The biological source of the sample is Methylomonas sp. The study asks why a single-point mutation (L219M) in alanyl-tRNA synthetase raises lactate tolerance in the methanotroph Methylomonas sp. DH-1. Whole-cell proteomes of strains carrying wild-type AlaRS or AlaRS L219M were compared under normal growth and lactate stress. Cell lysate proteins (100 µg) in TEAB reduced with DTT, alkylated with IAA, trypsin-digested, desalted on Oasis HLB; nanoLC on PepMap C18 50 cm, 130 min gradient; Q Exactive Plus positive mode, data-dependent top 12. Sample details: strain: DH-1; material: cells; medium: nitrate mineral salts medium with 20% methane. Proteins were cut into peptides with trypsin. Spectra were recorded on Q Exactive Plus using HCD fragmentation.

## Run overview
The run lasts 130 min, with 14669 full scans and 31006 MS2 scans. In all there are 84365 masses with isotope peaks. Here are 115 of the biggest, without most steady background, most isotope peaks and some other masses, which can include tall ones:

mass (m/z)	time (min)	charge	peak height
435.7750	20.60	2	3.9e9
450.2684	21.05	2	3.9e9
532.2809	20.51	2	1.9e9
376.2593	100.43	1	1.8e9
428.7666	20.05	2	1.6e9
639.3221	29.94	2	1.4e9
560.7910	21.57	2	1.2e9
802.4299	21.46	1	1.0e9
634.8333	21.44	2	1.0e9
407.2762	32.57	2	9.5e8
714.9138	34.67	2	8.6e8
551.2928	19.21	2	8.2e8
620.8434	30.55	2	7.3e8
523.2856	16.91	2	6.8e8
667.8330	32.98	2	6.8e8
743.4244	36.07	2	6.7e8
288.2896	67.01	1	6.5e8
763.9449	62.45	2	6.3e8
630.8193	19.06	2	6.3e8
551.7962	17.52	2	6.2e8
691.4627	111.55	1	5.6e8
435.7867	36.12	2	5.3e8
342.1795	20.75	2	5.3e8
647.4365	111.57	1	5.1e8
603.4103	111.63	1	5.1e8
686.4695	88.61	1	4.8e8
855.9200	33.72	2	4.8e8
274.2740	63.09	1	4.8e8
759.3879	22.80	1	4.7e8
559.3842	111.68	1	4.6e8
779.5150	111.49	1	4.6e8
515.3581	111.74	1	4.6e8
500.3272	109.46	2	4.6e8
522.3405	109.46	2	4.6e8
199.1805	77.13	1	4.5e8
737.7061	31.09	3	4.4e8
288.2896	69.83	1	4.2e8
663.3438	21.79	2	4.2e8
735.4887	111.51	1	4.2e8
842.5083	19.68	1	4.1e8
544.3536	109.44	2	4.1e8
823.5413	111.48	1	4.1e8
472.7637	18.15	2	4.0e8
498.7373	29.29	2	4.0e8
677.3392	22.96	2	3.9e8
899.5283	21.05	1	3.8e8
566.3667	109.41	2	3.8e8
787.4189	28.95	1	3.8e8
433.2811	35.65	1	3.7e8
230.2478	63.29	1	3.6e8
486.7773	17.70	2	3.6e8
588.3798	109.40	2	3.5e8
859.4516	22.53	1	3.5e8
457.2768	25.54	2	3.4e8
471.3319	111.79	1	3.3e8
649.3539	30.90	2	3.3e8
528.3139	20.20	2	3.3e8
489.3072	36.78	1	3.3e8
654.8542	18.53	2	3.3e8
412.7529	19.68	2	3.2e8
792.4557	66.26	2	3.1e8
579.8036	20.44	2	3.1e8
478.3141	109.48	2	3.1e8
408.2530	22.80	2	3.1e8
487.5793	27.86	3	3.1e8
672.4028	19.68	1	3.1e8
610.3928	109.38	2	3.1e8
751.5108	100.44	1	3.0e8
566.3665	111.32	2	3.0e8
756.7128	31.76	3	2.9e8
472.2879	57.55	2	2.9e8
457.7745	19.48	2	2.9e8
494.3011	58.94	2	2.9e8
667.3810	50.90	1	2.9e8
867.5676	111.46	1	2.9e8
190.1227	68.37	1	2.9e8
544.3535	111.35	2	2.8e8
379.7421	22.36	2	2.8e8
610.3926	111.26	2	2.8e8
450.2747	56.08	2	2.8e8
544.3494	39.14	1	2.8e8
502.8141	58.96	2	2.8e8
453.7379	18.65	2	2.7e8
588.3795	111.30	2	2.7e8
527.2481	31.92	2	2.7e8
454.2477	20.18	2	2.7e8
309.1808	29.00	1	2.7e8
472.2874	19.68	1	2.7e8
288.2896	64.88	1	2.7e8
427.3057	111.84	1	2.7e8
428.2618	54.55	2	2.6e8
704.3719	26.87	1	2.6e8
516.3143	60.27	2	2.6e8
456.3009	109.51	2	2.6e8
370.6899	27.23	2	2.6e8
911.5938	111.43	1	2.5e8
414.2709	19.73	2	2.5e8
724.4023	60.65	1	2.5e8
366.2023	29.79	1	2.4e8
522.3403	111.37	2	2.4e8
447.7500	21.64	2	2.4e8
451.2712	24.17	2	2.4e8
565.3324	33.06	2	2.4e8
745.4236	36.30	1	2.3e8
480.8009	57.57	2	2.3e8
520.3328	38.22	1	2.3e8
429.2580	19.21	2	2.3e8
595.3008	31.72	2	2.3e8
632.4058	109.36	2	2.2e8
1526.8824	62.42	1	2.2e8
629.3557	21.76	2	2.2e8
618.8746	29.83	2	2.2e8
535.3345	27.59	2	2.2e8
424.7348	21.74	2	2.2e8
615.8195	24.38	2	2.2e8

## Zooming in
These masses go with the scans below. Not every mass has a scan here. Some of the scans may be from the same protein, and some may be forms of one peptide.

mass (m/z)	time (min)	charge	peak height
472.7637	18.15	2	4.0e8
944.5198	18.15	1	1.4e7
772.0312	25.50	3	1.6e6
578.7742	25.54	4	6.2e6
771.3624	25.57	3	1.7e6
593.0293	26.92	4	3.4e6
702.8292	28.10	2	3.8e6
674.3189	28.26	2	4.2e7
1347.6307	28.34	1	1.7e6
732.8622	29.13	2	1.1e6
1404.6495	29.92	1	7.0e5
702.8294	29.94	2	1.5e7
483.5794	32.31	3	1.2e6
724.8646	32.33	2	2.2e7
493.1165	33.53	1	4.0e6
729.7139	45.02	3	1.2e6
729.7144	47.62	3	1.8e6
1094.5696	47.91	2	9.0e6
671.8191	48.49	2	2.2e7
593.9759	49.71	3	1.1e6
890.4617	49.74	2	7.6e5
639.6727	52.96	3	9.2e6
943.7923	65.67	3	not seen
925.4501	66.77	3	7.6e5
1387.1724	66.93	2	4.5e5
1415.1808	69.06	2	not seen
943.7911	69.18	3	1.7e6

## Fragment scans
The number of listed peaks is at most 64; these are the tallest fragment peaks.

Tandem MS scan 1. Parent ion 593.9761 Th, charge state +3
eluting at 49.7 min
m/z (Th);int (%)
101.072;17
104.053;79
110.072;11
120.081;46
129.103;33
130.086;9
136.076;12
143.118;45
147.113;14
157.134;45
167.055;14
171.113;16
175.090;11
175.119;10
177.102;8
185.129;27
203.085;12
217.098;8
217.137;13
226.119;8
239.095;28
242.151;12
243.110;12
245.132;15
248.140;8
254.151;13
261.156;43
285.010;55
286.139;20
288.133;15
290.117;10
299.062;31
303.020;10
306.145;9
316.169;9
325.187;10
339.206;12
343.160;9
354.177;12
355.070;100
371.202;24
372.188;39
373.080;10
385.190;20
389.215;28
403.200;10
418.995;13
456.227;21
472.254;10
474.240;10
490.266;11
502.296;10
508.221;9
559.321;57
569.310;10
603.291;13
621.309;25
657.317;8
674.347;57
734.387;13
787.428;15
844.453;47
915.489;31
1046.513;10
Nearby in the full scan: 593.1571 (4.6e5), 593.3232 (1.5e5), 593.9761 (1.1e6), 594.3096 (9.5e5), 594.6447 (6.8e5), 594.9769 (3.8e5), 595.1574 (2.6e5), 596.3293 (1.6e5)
Rank 1: LAFSAMLMAGLDGIQNK [confident, 99%]
Source protein: Glutamine synthetase (glnA, A0A291ILR8, Methylomonas koyamae)
Annotated peaks: immonium Q 101.07 | immonium M 104.05 | immonium F 120.08 | y1-H2O 129.10 | y1-NH3 130.09 | internal-GL-CO 143.12 | y1 147.11 | a2 157.13 | internal-GL 171.11 | internal-AM-CO 175.09 | b2 185.13 | internal-AM 203.09 | internal-ML-CO 217.14 | internal-IQ 242.15 | internal-QN 243.11 | internal-ML 245.13 | y2 261.16 | internal-GLD 286.14 | internal-AFS-H2O 288.13 | internal-SAM 290.12 | internal-AFS 306.15 | internal-AML 316.17 | internal-GLDG 343.16 | y3-H2O 371.20 | y3-NH3 372.19 | y3 389.22 | internal-SAML 403.20 | b5-H2O 472.25 | b5 490.27 | y4 502.30 | y5 559.32 | b6-H2O 603.29 | b6 621.31 | y6-NH3 657.32 | y6 674.35 | b7 734.39 | y7 787.43 | y8 844.45 | y9 915.49

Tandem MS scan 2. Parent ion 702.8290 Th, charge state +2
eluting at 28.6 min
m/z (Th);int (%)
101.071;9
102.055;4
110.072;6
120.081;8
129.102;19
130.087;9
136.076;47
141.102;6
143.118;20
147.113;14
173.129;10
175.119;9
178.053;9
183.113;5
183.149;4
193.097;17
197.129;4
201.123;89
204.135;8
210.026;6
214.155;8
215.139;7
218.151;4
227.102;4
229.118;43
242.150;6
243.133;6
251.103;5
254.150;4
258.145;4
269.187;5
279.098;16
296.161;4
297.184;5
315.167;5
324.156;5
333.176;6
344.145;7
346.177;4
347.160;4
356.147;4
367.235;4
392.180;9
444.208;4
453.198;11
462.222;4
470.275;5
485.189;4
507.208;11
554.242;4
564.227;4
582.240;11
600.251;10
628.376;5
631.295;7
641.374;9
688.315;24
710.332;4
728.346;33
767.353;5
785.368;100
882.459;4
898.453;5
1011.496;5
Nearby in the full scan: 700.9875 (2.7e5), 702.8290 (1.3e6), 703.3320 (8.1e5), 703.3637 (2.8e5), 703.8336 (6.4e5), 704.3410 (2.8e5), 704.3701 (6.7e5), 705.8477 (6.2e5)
Rank 1: DLYDLPPEEE[+57.0215]K [likely, 70%]
Source protein: Glutamine synthetase (glnA, A0A291ILR8, Methylomonas koyamae), if the peptide is right
Annotated peaks: immonium E 102.06 | y1-H2O 129.10 | y1-NH3 130.09 | immonium Y 136.08 | y1 147.11 | a2 201.12 | internal-PE 227.10 | b2 229.12 | internal-YD-CO 251.10 | internal-YD 279.10 | y2-H2O 315.17 | internal-PPE 324.16 | y2 333.18 | internal-PEE 356.15 | b3 392.18 | y3-H2O 444.21 | internal-PPEE 453.20 | y3 462.22 | b4 507.21 | y5 688.32 | y6-H2O 767.35 | y6 785.37 | y7 898.45

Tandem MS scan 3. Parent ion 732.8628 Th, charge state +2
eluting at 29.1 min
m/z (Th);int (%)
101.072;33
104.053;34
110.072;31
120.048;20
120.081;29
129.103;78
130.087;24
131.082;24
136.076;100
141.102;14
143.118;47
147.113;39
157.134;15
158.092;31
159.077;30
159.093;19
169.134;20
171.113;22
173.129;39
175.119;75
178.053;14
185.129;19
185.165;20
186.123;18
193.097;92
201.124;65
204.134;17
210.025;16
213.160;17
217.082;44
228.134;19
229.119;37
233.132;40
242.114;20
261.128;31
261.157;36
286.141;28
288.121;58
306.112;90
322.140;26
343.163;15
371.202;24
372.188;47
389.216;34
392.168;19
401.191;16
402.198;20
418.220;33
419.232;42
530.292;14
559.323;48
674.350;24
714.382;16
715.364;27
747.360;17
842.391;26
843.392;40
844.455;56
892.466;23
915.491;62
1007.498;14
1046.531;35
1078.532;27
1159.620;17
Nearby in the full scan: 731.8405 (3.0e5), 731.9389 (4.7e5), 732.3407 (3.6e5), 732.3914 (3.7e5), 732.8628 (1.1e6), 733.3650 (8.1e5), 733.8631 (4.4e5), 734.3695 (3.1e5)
Relative to scan 1, the neutral mass is about 315.20 Da lighter. Shared peaks include that scan's y1, y2, y3, y5, y6, y8 and y9. Shifted by that mass: scan 1's b6 to 306.11 (b3 here).
Rank 1: SAM[+15.9949]LMAGLDGIQNK [confident, 99%]
Source protein: Glutamine synthetase (glnA, A0A291ILR8, Methylomonas koyamae)
Annotated peaks: immonium Q 101.07 | immonium M 104.05 | y1-H2O 129.10 | y1-NH3 130.09 | a2 131.08 | y1 147.11 | b2 159.08 | b3-CH4SO 242.11 | y2 261.16 | internal-GLD 286.14 | b3 306.11 | internal-GLDG 343.16 | y3-NH3 372.19 | y3 389.22 | internal-M[+15.9949]LM 392.17 | b4-H2O 401.19 | y5 559.32 | y6 674.35 | y8 844.46 | y9 915.49 | y10 1046.53 | y11 1159.62

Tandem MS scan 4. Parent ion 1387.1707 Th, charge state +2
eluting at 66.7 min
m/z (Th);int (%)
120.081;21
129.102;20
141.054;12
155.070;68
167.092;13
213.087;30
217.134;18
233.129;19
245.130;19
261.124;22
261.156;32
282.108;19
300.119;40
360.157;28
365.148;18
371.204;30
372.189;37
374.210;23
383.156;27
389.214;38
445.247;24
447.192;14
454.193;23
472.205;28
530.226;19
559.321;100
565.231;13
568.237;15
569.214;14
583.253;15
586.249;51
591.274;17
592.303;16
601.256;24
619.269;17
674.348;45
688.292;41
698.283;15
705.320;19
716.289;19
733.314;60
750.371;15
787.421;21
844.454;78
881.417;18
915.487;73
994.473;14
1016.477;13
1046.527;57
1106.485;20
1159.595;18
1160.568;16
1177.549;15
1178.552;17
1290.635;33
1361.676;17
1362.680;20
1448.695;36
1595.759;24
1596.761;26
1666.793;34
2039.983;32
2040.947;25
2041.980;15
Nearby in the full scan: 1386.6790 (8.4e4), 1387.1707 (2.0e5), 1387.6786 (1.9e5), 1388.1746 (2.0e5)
Rank 1: FPDSTANPYLAFSAMLMAGLDGIQNK picked at isotope +1 [confident, 99%]
Source protein: Glutamine synthetase (glnA, A0A291ILR8, Methylomonas koyamae)
Annotated peaks: immonium F 120.08 | y1-H2O 129.10 | internal-PD 213.09 | a2 217.13 | internal-PY-CO 233.13 | b2 245.13 | internal-PY 261.12 | y2 261.16 | internal-PDS-H2O 282.11 | internal-PDS 300.12 | b3 360.16 | y3-H2O 371.20 | y3-NH3 372.19 | y3 389.21 | internal-PYLA 445.25 | b4 447.19 | internal-PDSTA 472.21 | b5-H2O 530.23 | y5 559.32 | internal-PDSTAN 586.25 | a6 591.27 | b6-H2O 601.26 | b6 619.27 | y6 674.35 | a7 705.32 | b7-NH3 716.29 | b7 733.31 | y7 787.42 | y8 844.45 | y9 915.49 | y10 1046.53 | y11 1159.60 | b11 1177.55 | b11 isotope 1178.55 | y12 1290.64 | y13 1361.68 | y13 isotope 1362.68 | y14 1448.70

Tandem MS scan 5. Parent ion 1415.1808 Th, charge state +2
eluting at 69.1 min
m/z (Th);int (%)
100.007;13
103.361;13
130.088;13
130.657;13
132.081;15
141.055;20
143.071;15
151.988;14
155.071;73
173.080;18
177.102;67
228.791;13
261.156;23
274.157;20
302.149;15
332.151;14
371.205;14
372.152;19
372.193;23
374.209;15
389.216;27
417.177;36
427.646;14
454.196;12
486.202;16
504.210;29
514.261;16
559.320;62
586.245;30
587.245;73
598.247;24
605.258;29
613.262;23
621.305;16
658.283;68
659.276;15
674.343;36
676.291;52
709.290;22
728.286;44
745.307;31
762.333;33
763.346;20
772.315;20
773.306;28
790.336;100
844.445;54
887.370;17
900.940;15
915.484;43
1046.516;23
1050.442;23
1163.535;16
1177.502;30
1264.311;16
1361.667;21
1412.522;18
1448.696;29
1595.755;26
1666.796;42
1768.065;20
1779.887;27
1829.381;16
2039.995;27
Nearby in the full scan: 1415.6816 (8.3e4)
Relative to scan 1, the neutral mass is about 1049.44 Da heavier. Shared peaks include scan 1's y2, y3, y5, y6, y8 and y9.
Rank 1: [+57.0215]-FPDSTANPYLAFSAMLMAGLDGIQNK [likely, 75%]
Source protein: Glutamine synthetase (glnA, A0A291ILR8, Methylomonas koyamae), if the peptide is right
Annotated peaks: y1-NH3 130.09 | a1 177.10 | y2 261.16 | a2 274.16 | b2 302.15 | y3-H2O 371.21 | y3-NH3 372.19 | y3 389.22 | b3 417.18 | b4-H2O 486.20 | b4 504.21 | y5 559.32 | internal-PDSTAN 586.25 | b5-H2O 587.25 | b5 605.26 | b6-H2O 658.28 | y6 674.34 | b6 676.29 | a7 762.33 | b7-H2O 772.32 | b7-NH3 773.31 | b7 790.34 | y8 844.45 | b8 887.37 | y9 915.48 | y10 1046.52 | b9 1050.44 | b10 1163.54 | y13 1361.67 | y14 1448.70 | y15 1595.76 | y16 1666.80 | y17 1779.89 | y19 2040.00

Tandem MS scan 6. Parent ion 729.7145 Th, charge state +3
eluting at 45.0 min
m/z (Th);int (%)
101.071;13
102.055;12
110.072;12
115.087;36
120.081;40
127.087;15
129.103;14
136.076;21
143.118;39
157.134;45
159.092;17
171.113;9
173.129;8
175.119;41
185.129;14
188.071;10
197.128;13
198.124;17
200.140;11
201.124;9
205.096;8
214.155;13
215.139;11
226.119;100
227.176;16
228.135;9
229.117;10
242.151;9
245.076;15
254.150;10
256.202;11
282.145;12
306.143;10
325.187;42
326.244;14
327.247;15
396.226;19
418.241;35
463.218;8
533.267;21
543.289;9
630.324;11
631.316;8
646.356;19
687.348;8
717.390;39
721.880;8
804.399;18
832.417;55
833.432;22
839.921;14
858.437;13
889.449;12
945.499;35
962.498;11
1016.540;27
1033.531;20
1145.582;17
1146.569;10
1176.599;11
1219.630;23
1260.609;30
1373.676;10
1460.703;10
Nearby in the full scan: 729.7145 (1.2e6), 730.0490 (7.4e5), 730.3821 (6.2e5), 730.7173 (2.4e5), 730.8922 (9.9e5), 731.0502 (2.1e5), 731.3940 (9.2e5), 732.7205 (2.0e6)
Rank 1: AIPQVAFSLDEALDALDKDR [confident, 99%]
Source protein: Glutamine synthetase (glnA, A0A291ILR8, Methylomonas koyamae)
Annotated peaks: immonium Q 101.07 | immonium E 102.06 | immonium F 120.08 | internal-VA-CO 143.12 | a2 157.13 | internal-VA 171.11 | internal-SL-CO 173.13 | y1 175.12 | b2 185.13 | internal-PQ-CO 198.12 | internal-QV-CO 200.14 | internal-SL 201.12 | internal-PQ 226.12 | internal-QV 228.14 | internal-LD 229.12 | internal-DE 245.08 | internal-AFS 306.14 | internal-PQV 325.19 | internal-PQVA 396.23 | y3 418.24 | internal-FSLD 463.22 | y4 533.27 | internal-PQVAF 543.29 | internal-PQVAFS 630.32 | y5 646.36 | y12^2+ 687.35 | y6 717.39 | y14^2+ 804.40 | y7 832.42 | y15^2+ 839.92 | y16^2+ 889.45 | y8 945.50 | y9 1016.54 | y10 1145.58 | y11 1260.61

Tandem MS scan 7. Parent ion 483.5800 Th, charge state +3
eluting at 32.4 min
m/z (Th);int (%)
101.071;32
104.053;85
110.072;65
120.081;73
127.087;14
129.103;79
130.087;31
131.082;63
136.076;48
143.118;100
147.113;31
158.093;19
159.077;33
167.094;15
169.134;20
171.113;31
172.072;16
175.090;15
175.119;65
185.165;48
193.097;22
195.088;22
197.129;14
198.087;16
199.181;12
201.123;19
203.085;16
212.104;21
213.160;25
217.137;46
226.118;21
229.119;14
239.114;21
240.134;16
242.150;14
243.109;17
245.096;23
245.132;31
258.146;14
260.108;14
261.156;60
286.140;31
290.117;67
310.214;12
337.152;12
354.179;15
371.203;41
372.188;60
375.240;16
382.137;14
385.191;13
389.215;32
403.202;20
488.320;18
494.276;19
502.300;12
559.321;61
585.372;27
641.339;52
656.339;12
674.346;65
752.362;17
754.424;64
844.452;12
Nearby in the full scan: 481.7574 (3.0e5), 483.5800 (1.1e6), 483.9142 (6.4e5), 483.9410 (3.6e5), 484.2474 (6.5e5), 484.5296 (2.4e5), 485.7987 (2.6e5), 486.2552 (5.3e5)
Against scan 3, this peptide measures about 15.99 Da lighter. Recurring here: that scan's b2, y1, y2, y3, y5, y6 and y8. Moved by the same mass: that scan's b3 to 290.12.
Rank 1: SAMLMAGLDGIQNK [confident, 99%]
Source protein: Glutamine synthetase (glnA, A0A291ILR8, Methylomonas koyamae)
Annotated peaks: immonium Q 101.07 | immonium M 104.05 | y1-H2O 129.10 | y1-NH3 130.09 | y2^2+ 131.08 | y1 147.11 | b2 159.08 | internal-AGL 242.15 | internal-MAG 260.11 | y2 261.16 | internal-GLD 286.14 | b3 290.12 | y3-H2O 371.20 | y3-NH3 372.19 | b4-H2O 385.19 | y3 389.22 | b4 403.20 | y4 502.30 | y5 559.32 | y6-H2O 656.34 | y6 674.35 | y8 844.45

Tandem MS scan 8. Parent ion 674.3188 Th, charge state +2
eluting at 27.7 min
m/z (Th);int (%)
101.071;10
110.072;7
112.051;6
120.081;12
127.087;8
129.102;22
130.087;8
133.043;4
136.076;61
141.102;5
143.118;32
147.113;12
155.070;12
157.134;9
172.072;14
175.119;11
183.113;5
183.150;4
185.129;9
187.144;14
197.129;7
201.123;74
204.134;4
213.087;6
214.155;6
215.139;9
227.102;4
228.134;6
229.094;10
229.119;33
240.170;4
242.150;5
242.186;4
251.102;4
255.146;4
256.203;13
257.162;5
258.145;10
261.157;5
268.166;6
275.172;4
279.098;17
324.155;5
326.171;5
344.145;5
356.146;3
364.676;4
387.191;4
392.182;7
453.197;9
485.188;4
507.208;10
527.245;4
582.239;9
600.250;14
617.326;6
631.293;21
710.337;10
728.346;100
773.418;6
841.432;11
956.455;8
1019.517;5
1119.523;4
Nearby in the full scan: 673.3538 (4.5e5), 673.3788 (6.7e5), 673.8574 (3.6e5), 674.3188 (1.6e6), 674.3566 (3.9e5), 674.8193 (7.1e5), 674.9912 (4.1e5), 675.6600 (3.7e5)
Rank 1: DLYDLPPEEEK [confident, 99%]
Source protein: Glutamine synthetase (glnA, A0A291ILR8, Methylomonas koyamae)
Annotated peaks: y1-H2O 129.10 | y1-NH3 130.09 | immonium Y 136.08 | y1 147.11 | a2 201.12 | internal-PE 227.10 | b2 229.12 | internal-YD-CO 251.10 | y2-H2O 258.15 | internal-YD 279.10 | internal-PPE 324.16 | internal-DLP 326.17 | internal-PEE 356.15 | y6^2+ 364.68 | y3-H2O 387.19 | b3 392.18 | internal-PPEE 453.20 | internal-PEEE 485.19 | b4 507.21 | internal-PPEEE 582.24 | y5 631.29 | y6-H2O 710.34 | y6 728.35 | y7 841.43 | y8 956.46 | y9 1119.52

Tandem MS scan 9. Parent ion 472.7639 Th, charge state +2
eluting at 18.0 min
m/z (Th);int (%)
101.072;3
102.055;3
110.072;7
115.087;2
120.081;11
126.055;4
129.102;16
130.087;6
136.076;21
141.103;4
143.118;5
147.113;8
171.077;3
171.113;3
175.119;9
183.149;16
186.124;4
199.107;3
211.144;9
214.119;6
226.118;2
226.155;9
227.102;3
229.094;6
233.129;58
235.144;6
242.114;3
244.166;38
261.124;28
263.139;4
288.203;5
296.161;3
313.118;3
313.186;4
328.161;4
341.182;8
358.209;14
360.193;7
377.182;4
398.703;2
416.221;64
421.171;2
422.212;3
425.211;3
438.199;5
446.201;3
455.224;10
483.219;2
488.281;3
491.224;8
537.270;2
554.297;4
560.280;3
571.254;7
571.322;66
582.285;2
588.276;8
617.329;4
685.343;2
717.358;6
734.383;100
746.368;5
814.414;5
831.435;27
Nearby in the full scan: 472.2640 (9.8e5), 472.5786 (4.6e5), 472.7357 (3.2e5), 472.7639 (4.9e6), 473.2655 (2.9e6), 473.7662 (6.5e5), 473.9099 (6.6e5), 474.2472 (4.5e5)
Rank 1: IPYVNNPK [probable, 95%]
Source protein: Glutamine synthetase (glnA, A0A291ILR8, Methylomonas koyamae)
Annotated peaks: y1-H2O 129.10 | y1-NH3 130.09 | immonium Y 136.08 | y1 147.11 | a2 183.15 | internal-VN-CO 186.12 | b2 211.14 | internal-VN 214.12 | y2-H2O 226.16 | internal-NN 229.09 | internal-PY-CO 233.13 | internal-YV-CO 235.14 | y2 244.17 | internal-PY 261.12 | internal-YV 263.14 | internal-VNN 328.16 | y3-NH3 341.18 | y3 358.21 | internal-PYV 360.19 | internal-YVN 377.18 | y7^2+ 416.22 | y4-NH3 455.22 | internal-YVNN 491.22 | y5-NH3 554.30 | y5 571.32 | internal-PYVNN 588.28 | y6-NH3 717.36 | y6 734.38 | y7-NH3 814.41 | y7 831.44

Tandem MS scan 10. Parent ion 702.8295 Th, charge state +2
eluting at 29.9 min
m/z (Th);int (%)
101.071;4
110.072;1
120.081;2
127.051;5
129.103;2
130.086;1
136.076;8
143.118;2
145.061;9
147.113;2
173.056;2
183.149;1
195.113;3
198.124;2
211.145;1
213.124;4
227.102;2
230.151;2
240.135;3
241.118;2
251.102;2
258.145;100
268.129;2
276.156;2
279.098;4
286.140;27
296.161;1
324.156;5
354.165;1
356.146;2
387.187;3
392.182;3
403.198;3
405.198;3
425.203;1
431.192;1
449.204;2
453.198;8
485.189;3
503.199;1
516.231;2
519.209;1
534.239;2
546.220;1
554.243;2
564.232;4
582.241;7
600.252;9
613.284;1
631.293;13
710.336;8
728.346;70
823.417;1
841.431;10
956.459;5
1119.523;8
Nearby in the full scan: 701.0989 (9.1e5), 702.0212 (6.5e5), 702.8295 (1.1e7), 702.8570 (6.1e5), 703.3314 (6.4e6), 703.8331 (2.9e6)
Against scan 8, the neutral mass is about 57.02 Da heavier. Shared peaks include that scan's y1, y5, y6, y7, y8 and y9. Shifted by that mass: that scan's b2 to 286.14, b3 to 449.20, b4 to 564.23.
Rank 1: [+57.0215]-DLYDLPPEEEK [probable, 85%]
Source protein: Glutamine synthetase (glnA, A0A291ILR8, Methylomonas koyamae)
Annotated peaks: y1-H2O 129.10 | y1-NH3 130.09 | immonium Y 136.08 | a1 145.06 | y1 147.11 | b1 173.06 | internal-LP-CO 183.15 | internal-PP 195.11 | internal-LP 211.15 | internal-PE 227.10 | internal-YD-CO 251.10 | a2 258.15 | b2-H2O 268.13 | y2 276.16 | internal-YD 279.10 | b2 286.14 | internal-PPE 324.16 | internal-PEE 356.15 | y3-H2O 387.19 | internal-LYD 392.18 | y3 405.20 | b3-H2O 431.19 | b3 449.20 | internal-PPEE 453.20 | internal-PEEE 485.19 | y4-H2O 516.23 | y4 534.24 | b4-H2O 546.22 | b4 564.23 | internal-PPEEE 582.24 | y5-H2O 613.28 | y5 631.29 | y6-H2O 710.34 | y6 728.35 | y7-H2O 823.42 | y7 841.43 | y8 956.46 | y9 1119.52

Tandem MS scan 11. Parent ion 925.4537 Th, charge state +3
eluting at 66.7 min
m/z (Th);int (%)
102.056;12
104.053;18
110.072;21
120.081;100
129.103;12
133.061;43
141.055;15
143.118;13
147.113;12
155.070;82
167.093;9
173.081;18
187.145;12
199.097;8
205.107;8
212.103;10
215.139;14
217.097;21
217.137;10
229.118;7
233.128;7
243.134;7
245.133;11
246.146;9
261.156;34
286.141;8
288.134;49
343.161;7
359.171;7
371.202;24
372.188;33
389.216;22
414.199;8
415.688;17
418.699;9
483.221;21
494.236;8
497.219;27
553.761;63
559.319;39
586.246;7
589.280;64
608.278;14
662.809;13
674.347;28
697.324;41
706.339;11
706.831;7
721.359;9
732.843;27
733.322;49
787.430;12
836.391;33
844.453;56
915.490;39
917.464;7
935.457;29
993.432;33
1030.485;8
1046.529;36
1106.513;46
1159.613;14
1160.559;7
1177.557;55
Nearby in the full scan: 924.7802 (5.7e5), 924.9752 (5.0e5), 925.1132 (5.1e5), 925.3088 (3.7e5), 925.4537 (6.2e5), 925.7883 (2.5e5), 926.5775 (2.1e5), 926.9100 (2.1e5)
Rank 1: FPDSTANPYLAFSAMLMAGLDGIQNK picked at isotope +2 [probable, 95%]
Source protein: Glutamine synthetase (glnA, A0A291ILR8, Methylomonas koyamae)
Annotated peaks: immonium M 104.05 | immonium F 120.08 | y1-H2O 129.10 | y1 147.11 | internal-NP 212.10 | a2 217.14 | internal-LD 229.12 | internal-ML 245.13 | y2 261.16 | internal-GLD 286.14 | internal-GLDG 343.16 | y3-H2O 371.20 | y3-NH3 372.19 | y3 389.22 | internal-DGIQ 414.20 | y5 559.32 | internal-PDSTAN 586.25 | y6 674.35 | b7 733.32 | y7 787.43 | y8 844.45 | y9 915.49 | b9 993.43 | y10 1046.53 | b10 1106.51 | y11 1159.61 | b11 1177.56

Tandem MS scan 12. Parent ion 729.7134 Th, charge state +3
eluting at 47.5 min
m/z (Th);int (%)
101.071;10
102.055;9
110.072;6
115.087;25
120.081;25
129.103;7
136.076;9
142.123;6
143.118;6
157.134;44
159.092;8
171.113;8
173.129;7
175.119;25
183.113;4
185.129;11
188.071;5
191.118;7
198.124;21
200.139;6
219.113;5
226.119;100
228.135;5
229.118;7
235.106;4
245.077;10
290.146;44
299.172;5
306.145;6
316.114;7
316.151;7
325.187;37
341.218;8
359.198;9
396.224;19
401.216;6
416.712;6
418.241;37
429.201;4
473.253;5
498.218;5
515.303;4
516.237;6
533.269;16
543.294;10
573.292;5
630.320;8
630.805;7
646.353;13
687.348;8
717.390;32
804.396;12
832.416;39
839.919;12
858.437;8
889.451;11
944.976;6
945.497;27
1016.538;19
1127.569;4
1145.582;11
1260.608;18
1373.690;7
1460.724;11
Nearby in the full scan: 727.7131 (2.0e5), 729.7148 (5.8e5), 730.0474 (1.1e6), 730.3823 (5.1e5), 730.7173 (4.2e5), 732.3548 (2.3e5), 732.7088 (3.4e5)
The same precursor as scan 6, but 3 min later. Shared peaks include scan 6's y8, y9, y10, y11, y12^2+, y14^2+, y15^2+ and y16^2+.
Rank 1: AIPQVAFSLDEALDALDKDR [confident, 99%]
Source protein: Glutamine synthetase (glnA, A0A291ILR8, Methylomonas koyamae)
Annotated peaks: immonium Q 101.07 | immonium E 102.06 | immonium F 120.08 | internal-VA-CO 143.12 | a2 157.13 | internal-VA 171.11 | y1 175.12 | b2 185.13 | internal-AF-CO 191.12 | internal-PQ-CO 198.12 | internal-QV-CO 200.14 | internal-AF 219.11 | internal-PQ 226.12 | internal-QV 228.14 | internal-LD 229.12 | internal-FS 235.11 | internal-DE 245.08 | y2 290.15 | internal-QVA 299.17 | internal-AFS 306.15 | internal-DEA 316.11 | internal-SLD 316.15 | internal-PQV 325.19 | y6^2+ 359.20 | internal-PQVA 396.22 | y3-NH3 401.22 | y7^2+ 416.71 | y3 418.24 | internal-LDEA 429.20 | y8^2+ 473.25 | y4-NH3 516.24 | y4 533.27 | internal-PQVAF 543.29 | y10^2+ 573.29 | y11^2+ 630.81 | y5 646.35 | y12^2+ 687.35 | y6 717.39 | y14^2+ 804.40 | y7 832.42 | y15^2+ 839.92 | y16^2+ 889.45 | y17-NH3^2+ 944.98 | y8 945.50 | y9 1016.54 | y10-H2O 1127.57 | y10 1145.58 | y11 1260.61 | y12 1373.69 | y13 1460.72

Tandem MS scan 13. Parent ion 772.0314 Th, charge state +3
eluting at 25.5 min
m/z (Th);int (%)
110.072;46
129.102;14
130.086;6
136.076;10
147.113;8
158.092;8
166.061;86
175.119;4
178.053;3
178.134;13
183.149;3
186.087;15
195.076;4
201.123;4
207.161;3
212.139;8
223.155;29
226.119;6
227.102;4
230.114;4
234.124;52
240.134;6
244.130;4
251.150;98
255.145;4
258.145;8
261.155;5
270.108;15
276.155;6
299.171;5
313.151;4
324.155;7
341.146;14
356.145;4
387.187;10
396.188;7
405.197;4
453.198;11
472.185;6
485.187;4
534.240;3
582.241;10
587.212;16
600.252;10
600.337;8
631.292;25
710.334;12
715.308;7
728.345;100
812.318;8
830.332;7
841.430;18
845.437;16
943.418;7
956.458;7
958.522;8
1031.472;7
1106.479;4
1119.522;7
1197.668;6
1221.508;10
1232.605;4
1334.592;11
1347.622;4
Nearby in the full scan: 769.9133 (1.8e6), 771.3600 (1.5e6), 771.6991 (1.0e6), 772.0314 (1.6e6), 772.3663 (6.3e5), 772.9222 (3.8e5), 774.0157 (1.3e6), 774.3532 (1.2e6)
Rank 1: IHPGDAMDKDLYDLPPEEEK picked at isotope +2 [confident, 99%]
Source protein: Glutamine synthetase (glnA, A0A291ILR8, Methylomonas koyamae)
Annotated peaks: immonium H 110.07 | y1-H2O 129.10 | y1-NH3 130.09 | immonium Y 136.08 | y1 147.11 | a2 223.16 | internal-PE 227.10 | internal-DK 244.13 | b2 251.15 | y2-H2O 258.15 | internal-PGD 270.11 | y2 276.16 | internal-PPE 324.16 | internal-PGDA 341.15 | internal-PEE 356.15 | y3-H2O 387.19 | y3 405.20 | internal-PPEE 453.20 | internal-PGDAM 472.19 | internal-PEEE 485.19 | y4 534.24 | internal-PPEEE 582.24 | internal-PGDAMD 587.21 | y5 631.29 | y6-H2O 710.33 | y6 728.35 | y7 841.43 | y8 956.46 | y18^2+ 1031.47 | y9 1119.52 | y10 1232.61 | y11 1347.62

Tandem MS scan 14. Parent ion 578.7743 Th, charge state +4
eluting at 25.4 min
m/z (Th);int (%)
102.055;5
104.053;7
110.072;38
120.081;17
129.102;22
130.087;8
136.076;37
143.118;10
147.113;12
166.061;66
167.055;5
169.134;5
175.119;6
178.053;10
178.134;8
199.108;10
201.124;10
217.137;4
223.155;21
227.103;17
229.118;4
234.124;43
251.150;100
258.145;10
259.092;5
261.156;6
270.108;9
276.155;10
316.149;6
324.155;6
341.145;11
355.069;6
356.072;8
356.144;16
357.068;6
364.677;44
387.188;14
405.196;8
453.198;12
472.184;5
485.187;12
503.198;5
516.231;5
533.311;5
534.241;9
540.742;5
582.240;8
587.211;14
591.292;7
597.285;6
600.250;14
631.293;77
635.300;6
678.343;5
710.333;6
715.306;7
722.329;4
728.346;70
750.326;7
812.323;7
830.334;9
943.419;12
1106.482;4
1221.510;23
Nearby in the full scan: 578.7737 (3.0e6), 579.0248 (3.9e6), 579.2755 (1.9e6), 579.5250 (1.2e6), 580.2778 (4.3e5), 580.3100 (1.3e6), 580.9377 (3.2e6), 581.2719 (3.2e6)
Against scan 10, the neutral mass is about 907.42 Da heavier. Recurring here: scan 10's y1, y2, y3, y4, y5 and y6.
Rank 1: IHPGDAMDKDLYDLPPEEEK [confident, 99%]
Source protein: Glutamine synthetase (glnA, A0A291ILR8, Methylomonas koyamae)
Annotated peaks: immonium E 102.06 | immonium M 104.05 | immonium H 110.07 | y1-H2O 129.10 | y1-NH3 130.09 | immonium Y 136.08 | y1 147.11 | internal-PE-CO 199.11 | internal-DL-CO 201.12 | a2 223.16 | internal-PE 227.10 | internal-DL 229.12 | b2 251.15 | y2-H2O 258.15 | internal-EE 259.09 | internal-PGD 270.11 | y2 276.16 | y5^2+ 316.15 | internal-PPE 324.16 | internal-PGDA 341.15 | internal-PEE 356.14 | y6^2+ 364.68 | y3-H2O 387.19 | y3 405.20 | internal-PPEE 453.20 | internal-PGDAM 472.18 | internal-PEEE 485.19 | y4-H2O 516.23 | y4 534.24 | b10^2+ 540.74 | internal-PPEEE 582.24 | internal-PGDAMD 587.21 | b6 591.29 | b11^2+ 597.29 | y5 631.29 | y6-H2O 710.33 | b7 722.33 | y6 728.35

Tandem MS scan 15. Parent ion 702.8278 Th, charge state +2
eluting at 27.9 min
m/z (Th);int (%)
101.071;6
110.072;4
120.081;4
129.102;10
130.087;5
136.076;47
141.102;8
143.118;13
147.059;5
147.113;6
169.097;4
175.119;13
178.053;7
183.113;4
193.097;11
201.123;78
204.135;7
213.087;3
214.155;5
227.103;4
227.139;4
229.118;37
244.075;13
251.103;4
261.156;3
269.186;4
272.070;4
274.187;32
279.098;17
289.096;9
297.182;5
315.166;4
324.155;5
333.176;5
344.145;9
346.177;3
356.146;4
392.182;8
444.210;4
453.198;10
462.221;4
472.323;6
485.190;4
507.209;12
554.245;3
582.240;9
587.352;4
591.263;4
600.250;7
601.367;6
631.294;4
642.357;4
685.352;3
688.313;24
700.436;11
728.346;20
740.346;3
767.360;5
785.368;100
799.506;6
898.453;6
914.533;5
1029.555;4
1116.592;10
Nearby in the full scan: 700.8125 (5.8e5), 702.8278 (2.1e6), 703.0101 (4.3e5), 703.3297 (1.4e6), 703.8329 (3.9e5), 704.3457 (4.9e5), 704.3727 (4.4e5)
Relative to scan 8, this peptide measures about 57.02 Da heavier. Shared peaks include that scan's b2, b3, b4 and y1. Shifted by that mass: scan 8's y5 to 688.31, y6 to 785.37, y7 to 898.45.
Rank 1: DLYDLPPEEE[+57.0215]K [likely, 75%]
Source protein: Glutamine synthetase (glnA, A0A291ILR8, Methylomonas koyamae), if the peptide is right
Annotated peaks: y1-H2O 129.10 | y1-NH3 130.09 | immonium Y 136.08 | y1 147.11 | a2 201.12 | internal-PE 227.10 | b2 229.12 | internal-YD-CO 251.10 | internal-YD 279.10 | y2-H2O 315.17 | internal-PPE 324.16 | y2 333.18 | internal-PEE 356.15 | b3 392.18 | y3-H2O 444.21 | internal-PPEE 453.20 | y3 462.22 | b4 507.21 | y4 591.26 | y5 688.31 | y6-H2O 767.36 | y6 785.37 | y7 898.45

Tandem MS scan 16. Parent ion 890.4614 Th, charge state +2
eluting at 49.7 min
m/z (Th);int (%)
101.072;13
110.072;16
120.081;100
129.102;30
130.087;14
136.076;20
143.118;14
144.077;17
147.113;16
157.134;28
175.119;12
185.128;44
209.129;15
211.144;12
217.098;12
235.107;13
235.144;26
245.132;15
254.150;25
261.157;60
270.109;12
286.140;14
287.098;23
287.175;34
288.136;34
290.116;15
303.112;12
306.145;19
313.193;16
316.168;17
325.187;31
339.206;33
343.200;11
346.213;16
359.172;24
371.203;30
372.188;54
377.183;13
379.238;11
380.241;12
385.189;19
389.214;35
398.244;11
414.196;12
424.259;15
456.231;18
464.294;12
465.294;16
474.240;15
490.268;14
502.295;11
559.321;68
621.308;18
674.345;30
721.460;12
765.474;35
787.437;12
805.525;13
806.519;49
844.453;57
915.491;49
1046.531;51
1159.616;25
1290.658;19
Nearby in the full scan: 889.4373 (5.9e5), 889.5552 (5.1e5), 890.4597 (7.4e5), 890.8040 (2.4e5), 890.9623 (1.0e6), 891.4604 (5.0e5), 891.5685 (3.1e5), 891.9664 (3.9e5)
Same neutral mass as scan 1, in a different charge state and at about the same time. Recurring here: scan 1's y2, y3, y4, y5, y6, y7, y8 and y9.
Rank 1: LAFSAMLMAGLDGIQNK [confident, 99%]
Source protein: Glutamine synthetase (glnA, A0A291ILR8, Methylomonas koyamae)
Annotated peaks: immonium Q 101.07 | immonium F 120.08 | y1-H2O 129.10 | y1-NH3 130.09 | y1 147.11 | a2 157.13 | b2 185.13 | internal-FS-H2O 217.10 | internal-FS 235.11 | internal-ML 245.13 | y2 261.16 | internal-GLD 286.14 | internal-AFS-H2O 288.14 | internal-SAM 290.12 | internal-AFS 306.15 | internal-AML 316.17 | y3-H2O 371.20 | y3-NH3 372.19 | internal-AFSA 377.18 | y3 389.21 | internal-DGIQ 414.20 | b5 490.27 | y4 502.30 | y5 559.32 | b6 621.31 | y6 674.35 | y7 787.44 | y8 844.45 | y9 915.49 | y10 1046.53 | y11 1159.62 | y12 1290.66

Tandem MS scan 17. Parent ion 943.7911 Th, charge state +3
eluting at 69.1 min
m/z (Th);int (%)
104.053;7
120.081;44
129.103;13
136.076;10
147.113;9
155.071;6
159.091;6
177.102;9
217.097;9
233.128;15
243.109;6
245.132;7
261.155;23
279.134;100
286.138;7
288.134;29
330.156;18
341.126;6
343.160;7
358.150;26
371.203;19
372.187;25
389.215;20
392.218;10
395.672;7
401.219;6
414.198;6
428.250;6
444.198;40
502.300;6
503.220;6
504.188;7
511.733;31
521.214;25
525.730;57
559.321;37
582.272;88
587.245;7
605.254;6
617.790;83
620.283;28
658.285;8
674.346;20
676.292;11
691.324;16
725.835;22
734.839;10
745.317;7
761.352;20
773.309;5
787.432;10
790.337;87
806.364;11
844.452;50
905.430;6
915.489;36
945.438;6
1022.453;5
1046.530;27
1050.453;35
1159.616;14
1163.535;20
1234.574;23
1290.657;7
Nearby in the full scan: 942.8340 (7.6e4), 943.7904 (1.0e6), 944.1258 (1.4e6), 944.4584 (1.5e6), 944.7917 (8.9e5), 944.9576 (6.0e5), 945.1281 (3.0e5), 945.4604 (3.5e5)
Rank 1: FPD[+57.0215]STANPYLAFSAMLMAGLDGIQNK [unlikely, 30%]; [+57.0215]-FPDSTANPYLAFSAMLMAGLDGIQNK [unlikely, 5%]
The fragments leave the site open.
Source protein: Glutamine synthetase (glnA, A0A291ILR8, Methylomonas koyamae), if the peptide is right
Annotated peaks for the first candidate: immonium M 104.05 | immonium F 120.08 | y1-H2O 129.10 | immonium Y 136.08 | y1 147.11 | internal-QN 243.11 | b2 245.13 | y2 261.16 | internal-GLD 286.14 | internal-GLDG 343.16 | y3-H2O 371.20 | y3-NH3 372.19 | y3 389.22 | internal-DGIQ 414.20 | y4 502.30 | y5 559.32 | b5-H2O 587.25 | b5 605.25 | b6-H2O 658.29 | y6 674.35 | b6 676.29 | b7-NH3 773.31 | y7 787.43 | b7 790.34 | y8 844.45 | y9 915.49 | a9 1022.45 | y10 1046.53 | b9 1050.45 | y11 1159.62 | b10 1163.54 | b11 1234.57 | y12 1290.66

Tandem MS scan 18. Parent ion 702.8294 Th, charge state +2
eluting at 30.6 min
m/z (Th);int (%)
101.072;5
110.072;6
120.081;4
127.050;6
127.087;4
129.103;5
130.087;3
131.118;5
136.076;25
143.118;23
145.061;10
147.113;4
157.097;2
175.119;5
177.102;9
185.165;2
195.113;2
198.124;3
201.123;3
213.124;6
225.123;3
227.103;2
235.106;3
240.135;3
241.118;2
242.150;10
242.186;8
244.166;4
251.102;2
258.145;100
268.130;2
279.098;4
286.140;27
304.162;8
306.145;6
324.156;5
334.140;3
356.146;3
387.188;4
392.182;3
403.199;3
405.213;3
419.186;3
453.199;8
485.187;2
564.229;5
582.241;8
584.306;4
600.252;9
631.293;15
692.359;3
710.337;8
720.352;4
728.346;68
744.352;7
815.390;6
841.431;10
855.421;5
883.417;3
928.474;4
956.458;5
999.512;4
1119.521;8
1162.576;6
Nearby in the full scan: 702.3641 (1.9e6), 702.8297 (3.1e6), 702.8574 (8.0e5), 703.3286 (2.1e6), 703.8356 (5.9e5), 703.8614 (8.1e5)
The same precursor as scan 10. The peaks in common include scan 10's b2, b4, y1, y5, y6, y7, y8 and y9.
Rank 1: [+57.0215]-DLYDLPPEEEK [likely, 65%]
Source protein: Glutamine synthetase (glnA, A0A291ILR8, Methylomonas koyamae), if the peptide is right
Annotated peaks: y1-H2O 129.10 | y1-NH3 130.09 | immonium Y 136.08 | a1 145.06 | y1 147.11 | internal-PP 195.11 | internal-PE 227.10 | internal-YD-CO 251.10 | a2 258.15 | b2-H2O 268.13 | internal-YD 279.10 | b2 286.14 | internal-PPE-H2O 306.15 | internal-PPE 324.16 | internal-PEE 356.15 | y3-H2O 387.19 | internal-LYD 392.18 | internal-PPEE 453.20 | internal-PEEE 485.19 | b4 564.23 | internal-PPEEE 582.24 | y5 631.29 | y6-H2O 710.34 | y6 728.35 | y7 841.43 | y8 956.46 | y9 1119.52

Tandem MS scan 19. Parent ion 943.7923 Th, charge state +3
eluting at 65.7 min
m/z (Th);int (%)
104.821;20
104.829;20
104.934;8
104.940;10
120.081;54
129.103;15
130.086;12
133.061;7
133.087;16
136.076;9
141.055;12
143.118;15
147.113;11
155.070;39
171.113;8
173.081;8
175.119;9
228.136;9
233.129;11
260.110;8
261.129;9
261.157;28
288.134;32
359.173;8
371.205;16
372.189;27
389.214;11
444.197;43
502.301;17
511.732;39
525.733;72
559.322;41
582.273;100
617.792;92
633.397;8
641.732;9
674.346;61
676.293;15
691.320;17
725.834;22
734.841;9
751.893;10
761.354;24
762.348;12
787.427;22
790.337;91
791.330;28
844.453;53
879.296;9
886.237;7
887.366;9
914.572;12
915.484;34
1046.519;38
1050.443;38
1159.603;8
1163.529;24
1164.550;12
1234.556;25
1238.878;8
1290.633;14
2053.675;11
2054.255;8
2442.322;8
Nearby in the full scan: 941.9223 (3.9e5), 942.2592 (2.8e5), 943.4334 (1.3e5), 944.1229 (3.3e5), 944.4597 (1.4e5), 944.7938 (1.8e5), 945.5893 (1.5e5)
Rank 1: [+57.0215]-FPDSTANPYLAFSAMLMAGLDGIQNK [unlikely, 30%]; FPD[+57.0215]STANPYLAFSAMLMAGLDGIQNK [unlikely, 15%]
The fragments leave the site open.
Source protein: Glutamine synthetase (glnA, A0A291ILR8, Methylomonas koyamae), if the peptide is right
Annotated peaks for the first candidate: immonium F 120.08 | y1-H2O 129.10 | y1-NH3 130.09 | immonium Y 136.08 | internal-GL-CO 143.12 | y1 147.11 | internal-GL 171.11 | y2 261.16 | y3-H2O 371.21 | y3-NH3 372.19 | y3 389.21 | y4 502.30 | y5 559.32 | y6 674.35 | b6 676.29 | y7 787.43 | b7 790.34 | y8 844.45 | y9 915.48 | y10 1046.52 | b9 1050.44 | y11 1159.60 | b10 1163.53 | b11 1234.56 | y12 1290.63

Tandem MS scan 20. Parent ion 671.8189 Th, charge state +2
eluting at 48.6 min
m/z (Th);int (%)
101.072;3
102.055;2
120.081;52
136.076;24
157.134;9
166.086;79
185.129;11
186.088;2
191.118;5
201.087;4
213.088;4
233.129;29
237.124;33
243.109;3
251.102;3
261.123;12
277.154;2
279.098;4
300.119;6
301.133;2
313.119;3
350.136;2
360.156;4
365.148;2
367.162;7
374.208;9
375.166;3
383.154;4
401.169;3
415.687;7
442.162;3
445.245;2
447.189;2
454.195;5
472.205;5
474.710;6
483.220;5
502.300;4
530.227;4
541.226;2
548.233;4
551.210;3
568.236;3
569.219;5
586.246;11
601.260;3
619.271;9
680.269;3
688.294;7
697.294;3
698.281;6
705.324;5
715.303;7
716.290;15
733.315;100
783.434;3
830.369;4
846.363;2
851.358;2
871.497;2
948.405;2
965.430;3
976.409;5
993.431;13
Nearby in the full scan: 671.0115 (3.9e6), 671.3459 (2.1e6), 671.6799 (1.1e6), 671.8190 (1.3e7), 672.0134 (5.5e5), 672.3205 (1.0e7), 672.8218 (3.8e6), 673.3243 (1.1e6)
Rank 1: FPDSTANPYLAF [confident, 99%]
Source protein: Glutamine synthetase (glnA, A0A291ILR8, Methylomonas koyamae)
Annotated peaks: immonium F 120.08 | immonium Y 136.08 | internal-LA-CO 157.13 | y1 166.09 | internal-LA 185.13 | internal-AN 186.09 | internal-PD 213.09 | internal-PY-CO 233.13 | y2 237.12 | internal-PY 261.12 | internal-YL 277.15 | internal-PDS 300.12 | b3 360.16 | internal-PYL 374.21 | internal-NPY 375.17 | internal-PDST 401.17 | internal-PYLA 445.25 | b4 447.19 | internal-PDSTA 472.21 | b5-H2O 530.23 | b5 548.23 | internal-PDSTAN 586.25 | b6-H2O 601.26 | b6 619.27 | a7 705.32 | b7-H2O 715.30 | b7-NH3 716.29 | b7 733.32 | b8 830.37 | a9 965.43 | b9-NH3 976.41 | b9 993.43

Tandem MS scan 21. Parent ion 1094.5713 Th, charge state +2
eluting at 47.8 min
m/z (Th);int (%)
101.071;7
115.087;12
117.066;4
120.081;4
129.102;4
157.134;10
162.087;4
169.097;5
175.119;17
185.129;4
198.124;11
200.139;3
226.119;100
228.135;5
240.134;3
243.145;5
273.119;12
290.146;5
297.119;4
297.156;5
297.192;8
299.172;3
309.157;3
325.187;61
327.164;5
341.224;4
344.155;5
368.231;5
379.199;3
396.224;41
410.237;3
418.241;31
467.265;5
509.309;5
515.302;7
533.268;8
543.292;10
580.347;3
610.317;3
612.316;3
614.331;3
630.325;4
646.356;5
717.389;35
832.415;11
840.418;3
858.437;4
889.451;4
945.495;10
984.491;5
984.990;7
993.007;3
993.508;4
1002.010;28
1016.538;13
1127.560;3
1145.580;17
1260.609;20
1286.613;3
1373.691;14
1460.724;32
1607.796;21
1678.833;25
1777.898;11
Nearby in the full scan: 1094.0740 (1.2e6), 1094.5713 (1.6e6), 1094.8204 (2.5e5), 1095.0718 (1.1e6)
Rank 1: AIPQVAFSLDEALDALDKDR picked at isotope +1 [confident, 99%]
Source protein: Glutamine synthetase (glnA, A0A291ILR8, Methylomonas koyamae)
Annotated peaks: immonium Q 101.07 | immonium F 120.08 | a2 157.13 | y1 175.12 | b2 185.13 | internal-PQ-CO 198.12 | internal-QV-CO 200.14 | internal-PQ 226.12 | internal-QV 228.14 | y2-NH3 273.12 | y2 290.15 | internal-QVA 299.17 | internal-PQV 325.19 | internal-PQVA 396.22 | b4 410.24 | y3 418.24 | b5 509.31 | y4 533.27 | internal-PQVAF 543.29 | b6 580.35 | internal-PQVAFS 630.33 | y5 646.36 | y6 717.39 | y7 832.42 | y16^2+ 889.45 | y8 945.50 | y18-H2O^2+ 993.01 | y18-H2O^2+ isotope 993.51 | y18^2+ 1002.01 | y9 1016.54 | y10-H2O 1127.56 | y10 1145.58 | y11 1260.61 | y12 1373.69 | y13 1460.72 | y14 1607.80 | y15 1678.83 | y16 1777.90

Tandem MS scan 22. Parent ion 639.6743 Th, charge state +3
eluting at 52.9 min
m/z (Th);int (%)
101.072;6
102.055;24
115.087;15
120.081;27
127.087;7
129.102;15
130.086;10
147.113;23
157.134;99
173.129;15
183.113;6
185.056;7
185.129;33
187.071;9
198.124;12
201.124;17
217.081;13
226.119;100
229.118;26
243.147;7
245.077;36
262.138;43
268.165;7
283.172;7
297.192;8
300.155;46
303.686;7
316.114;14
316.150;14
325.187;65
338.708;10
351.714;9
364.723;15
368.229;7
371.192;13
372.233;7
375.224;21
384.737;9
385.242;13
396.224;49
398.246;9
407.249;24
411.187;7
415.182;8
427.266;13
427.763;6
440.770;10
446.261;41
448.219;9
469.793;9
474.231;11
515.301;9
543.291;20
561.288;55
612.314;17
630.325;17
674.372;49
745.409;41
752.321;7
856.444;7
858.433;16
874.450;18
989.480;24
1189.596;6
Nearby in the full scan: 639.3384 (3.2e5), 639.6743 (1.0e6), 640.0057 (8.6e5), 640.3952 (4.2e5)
Rank 1: AIPQVAFSLDEALDALDK picked at isotope +1 [confident, 99%]
Source protein: Glutamine synthetase (glnA, A0A291ILR8, Methylomonas koyamae)
Annotated peaks: immonium Q 101.07 | immonium E 102.06 | immonium F 120.08 | y1-H2O 129.10 | y1-NH3 130.09 | y1 147.11 | a2 157.13 | b2 185.13 | y2 262.14 | internal-ALD 300.16 | internal-DEA 316.11 | internal-SLD 316.15 | internal-PQV 325.19 | internal-ALDA 371.19 | y3 375.22 | internal-PQVA 396.22 | internal-DALD 415.18 | y4 446.26 | internal-PQVAF 543.29 | y5 561.29 | internal-PQVAFS 630.33 | y6 674.37 | y7 745.41 | y8-H2O 856.44 | y8 874.45 | y9 989.48 | y11 1189.60

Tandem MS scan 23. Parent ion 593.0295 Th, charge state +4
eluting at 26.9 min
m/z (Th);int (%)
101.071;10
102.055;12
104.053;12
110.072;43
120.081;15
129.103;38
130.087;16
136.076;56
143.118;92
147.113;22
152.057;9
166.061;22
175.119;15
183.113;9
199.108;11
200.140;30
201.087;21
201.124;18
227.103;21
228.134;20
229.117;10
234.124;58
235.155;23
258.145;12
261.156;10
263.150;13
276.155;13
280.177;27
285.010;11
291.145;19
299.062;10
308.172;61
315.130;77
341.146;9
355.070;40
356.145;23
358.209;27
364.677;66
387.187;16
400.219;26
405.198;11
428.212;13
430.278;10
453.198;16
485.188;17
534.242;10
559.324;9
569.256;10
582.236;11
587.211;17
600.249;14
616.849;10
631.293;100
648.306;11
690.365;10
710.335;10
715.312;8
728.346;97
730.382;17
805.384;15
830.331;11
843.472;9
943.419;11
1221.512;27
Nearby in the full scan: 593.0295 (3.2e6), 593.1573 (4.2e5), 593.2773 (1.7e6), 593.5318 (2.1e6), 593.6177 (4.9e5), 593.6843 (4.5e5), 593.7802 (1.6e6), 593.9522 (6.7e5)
Rank 1: [+57.0215]-IHPGDAMDKDLYDLPPEEEK [unlikely, 35%]
Source protein: Glutamine synthetase (glnA, A0A291ILR8, Methylomonas koyamae), if the peptide is right
Annotated peaks: immonium E 102.06 | immonium M 104.05 | immonium H 110.07 | y1-H2O 129.10 | y1-NH3 130.09 | immonium Y 136.08 | a1 143.12 | y1 147.11 | internal-PE-CO 199.11 | internal-DL-CO 201.12 | internal-PE 227.10 | internal-DL 229.12 | y2-H2O 258.15 | y2 276.16 | a2 280.18 | b2 308.17 | internal-PGDA 341.15 | internal-PEE 356.15 | y6^2+ 364.68 | y3-H2O 387.19 | y3 405.20 | internal-PPEE 453.20 | internal-PEEE 485.19 | y4 534.24 | b10^2+ 569.26 | internal-PPEEE 582.24 | internal-PGDAMD 587.21 | y5 631.29 | b6 648.31 | y6-H2O 710.34 | y6 728.35

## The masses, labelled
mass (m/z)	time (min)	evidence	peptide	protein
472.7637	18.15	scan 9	IPYVNNPK	glnA
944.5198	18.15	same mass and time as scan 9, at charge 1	IPYVNNPK	glnA
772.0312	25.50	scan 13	IHPGDAMDKDLYDLPPEEEK picked at isotope +2	glnA
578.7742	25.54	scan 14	IHPGDAMDKDLYDLPPEEEK	glnA
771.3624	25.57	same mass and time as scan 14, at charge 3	IHPGDAMDKDLYDLPPEEEK	glnA
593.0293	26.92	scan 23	[+57.0215]-IHPGDAMDKDLYDLPPEEEK (only a guess)	glnA, if the peptide is right
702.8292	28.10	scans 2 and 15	DLYDLPPEEE[+57.0215]K (uncertain)	glnA, if the peptide is right
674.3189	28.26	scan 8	DLYDLPPEEEK	glnA
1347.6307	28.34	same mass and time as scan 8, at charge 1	DLYDLPPEEEK	glnA
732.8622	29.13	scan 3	SAM[+15.9949]LMAGLDGIQNK	glnA
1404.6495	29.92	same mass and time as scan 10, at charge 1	[+57.0215]-DLYDLPPEEEK	glnA
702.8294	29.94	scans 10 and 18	[+57.0215]-DLYDLPPEEEK	glnA
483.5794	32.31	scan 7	SAMLMAGLDGIQNK	glnA
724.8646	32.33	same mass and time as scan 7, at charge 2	SAMLMAGLDGIQNK	glnA
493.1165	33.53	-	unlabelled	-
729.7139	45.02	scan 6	AIPQVAFSLDEALDALDKDR	glnA
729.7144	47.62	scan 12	AIPQVAFSLDEALDALDKDR	glnA
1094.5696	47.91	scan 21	AIPQVAFSLDEALDALDKDR picked at isotope +1	glnA
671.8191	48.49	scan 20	FPDSTANPYLAF	glnA
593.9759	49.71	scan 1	LAFSAMLMAGLDGIQNK	glnA
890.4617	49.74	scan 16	LAFSAMLMAGLDGIQNK	glnA
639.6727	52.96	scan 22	AIPQVAFSLDEALDALDK picked at isotope +1	glnA
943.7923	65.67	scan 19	[+57.0215]-FPDSTANPYLAFSAMLMAGLDGIQNK (only a guess)	glnA, if the peptide is right
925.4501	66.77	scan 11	FPDSTANPYLAFSAMLMAGLDGIQNK picked at isotope +2	glnA
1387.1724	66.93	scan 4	FPDSTANPYLAFSAMLMAGLDGIQNK picked at isotope +1	glnA
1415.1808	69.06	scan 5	[+57.0215]-FPDSTANPYLAFSAMLMAGLDGIQNK (uncertain)	glnA, if the peptide is right
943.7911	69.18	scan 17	FPD[+57.0215]STANPYLAFSAMLMAGLDGIQNK (only a guess)	glnA, if the peptide is right

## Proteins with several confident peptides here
- Scans 1, 3, 4, 6, 7, 8, 9, 10, 11, 12, 13, 14, 16, 20, 21 and 22: 9 peptides of Glutamine synthetase (glnA, A0A291ILR8, Methylomonas koyamae). These scans cover residues 346-353 and 361-426 of its 469 residues. Scans 2, 5, 15, 17, 18, 19 and 23 may belong here too.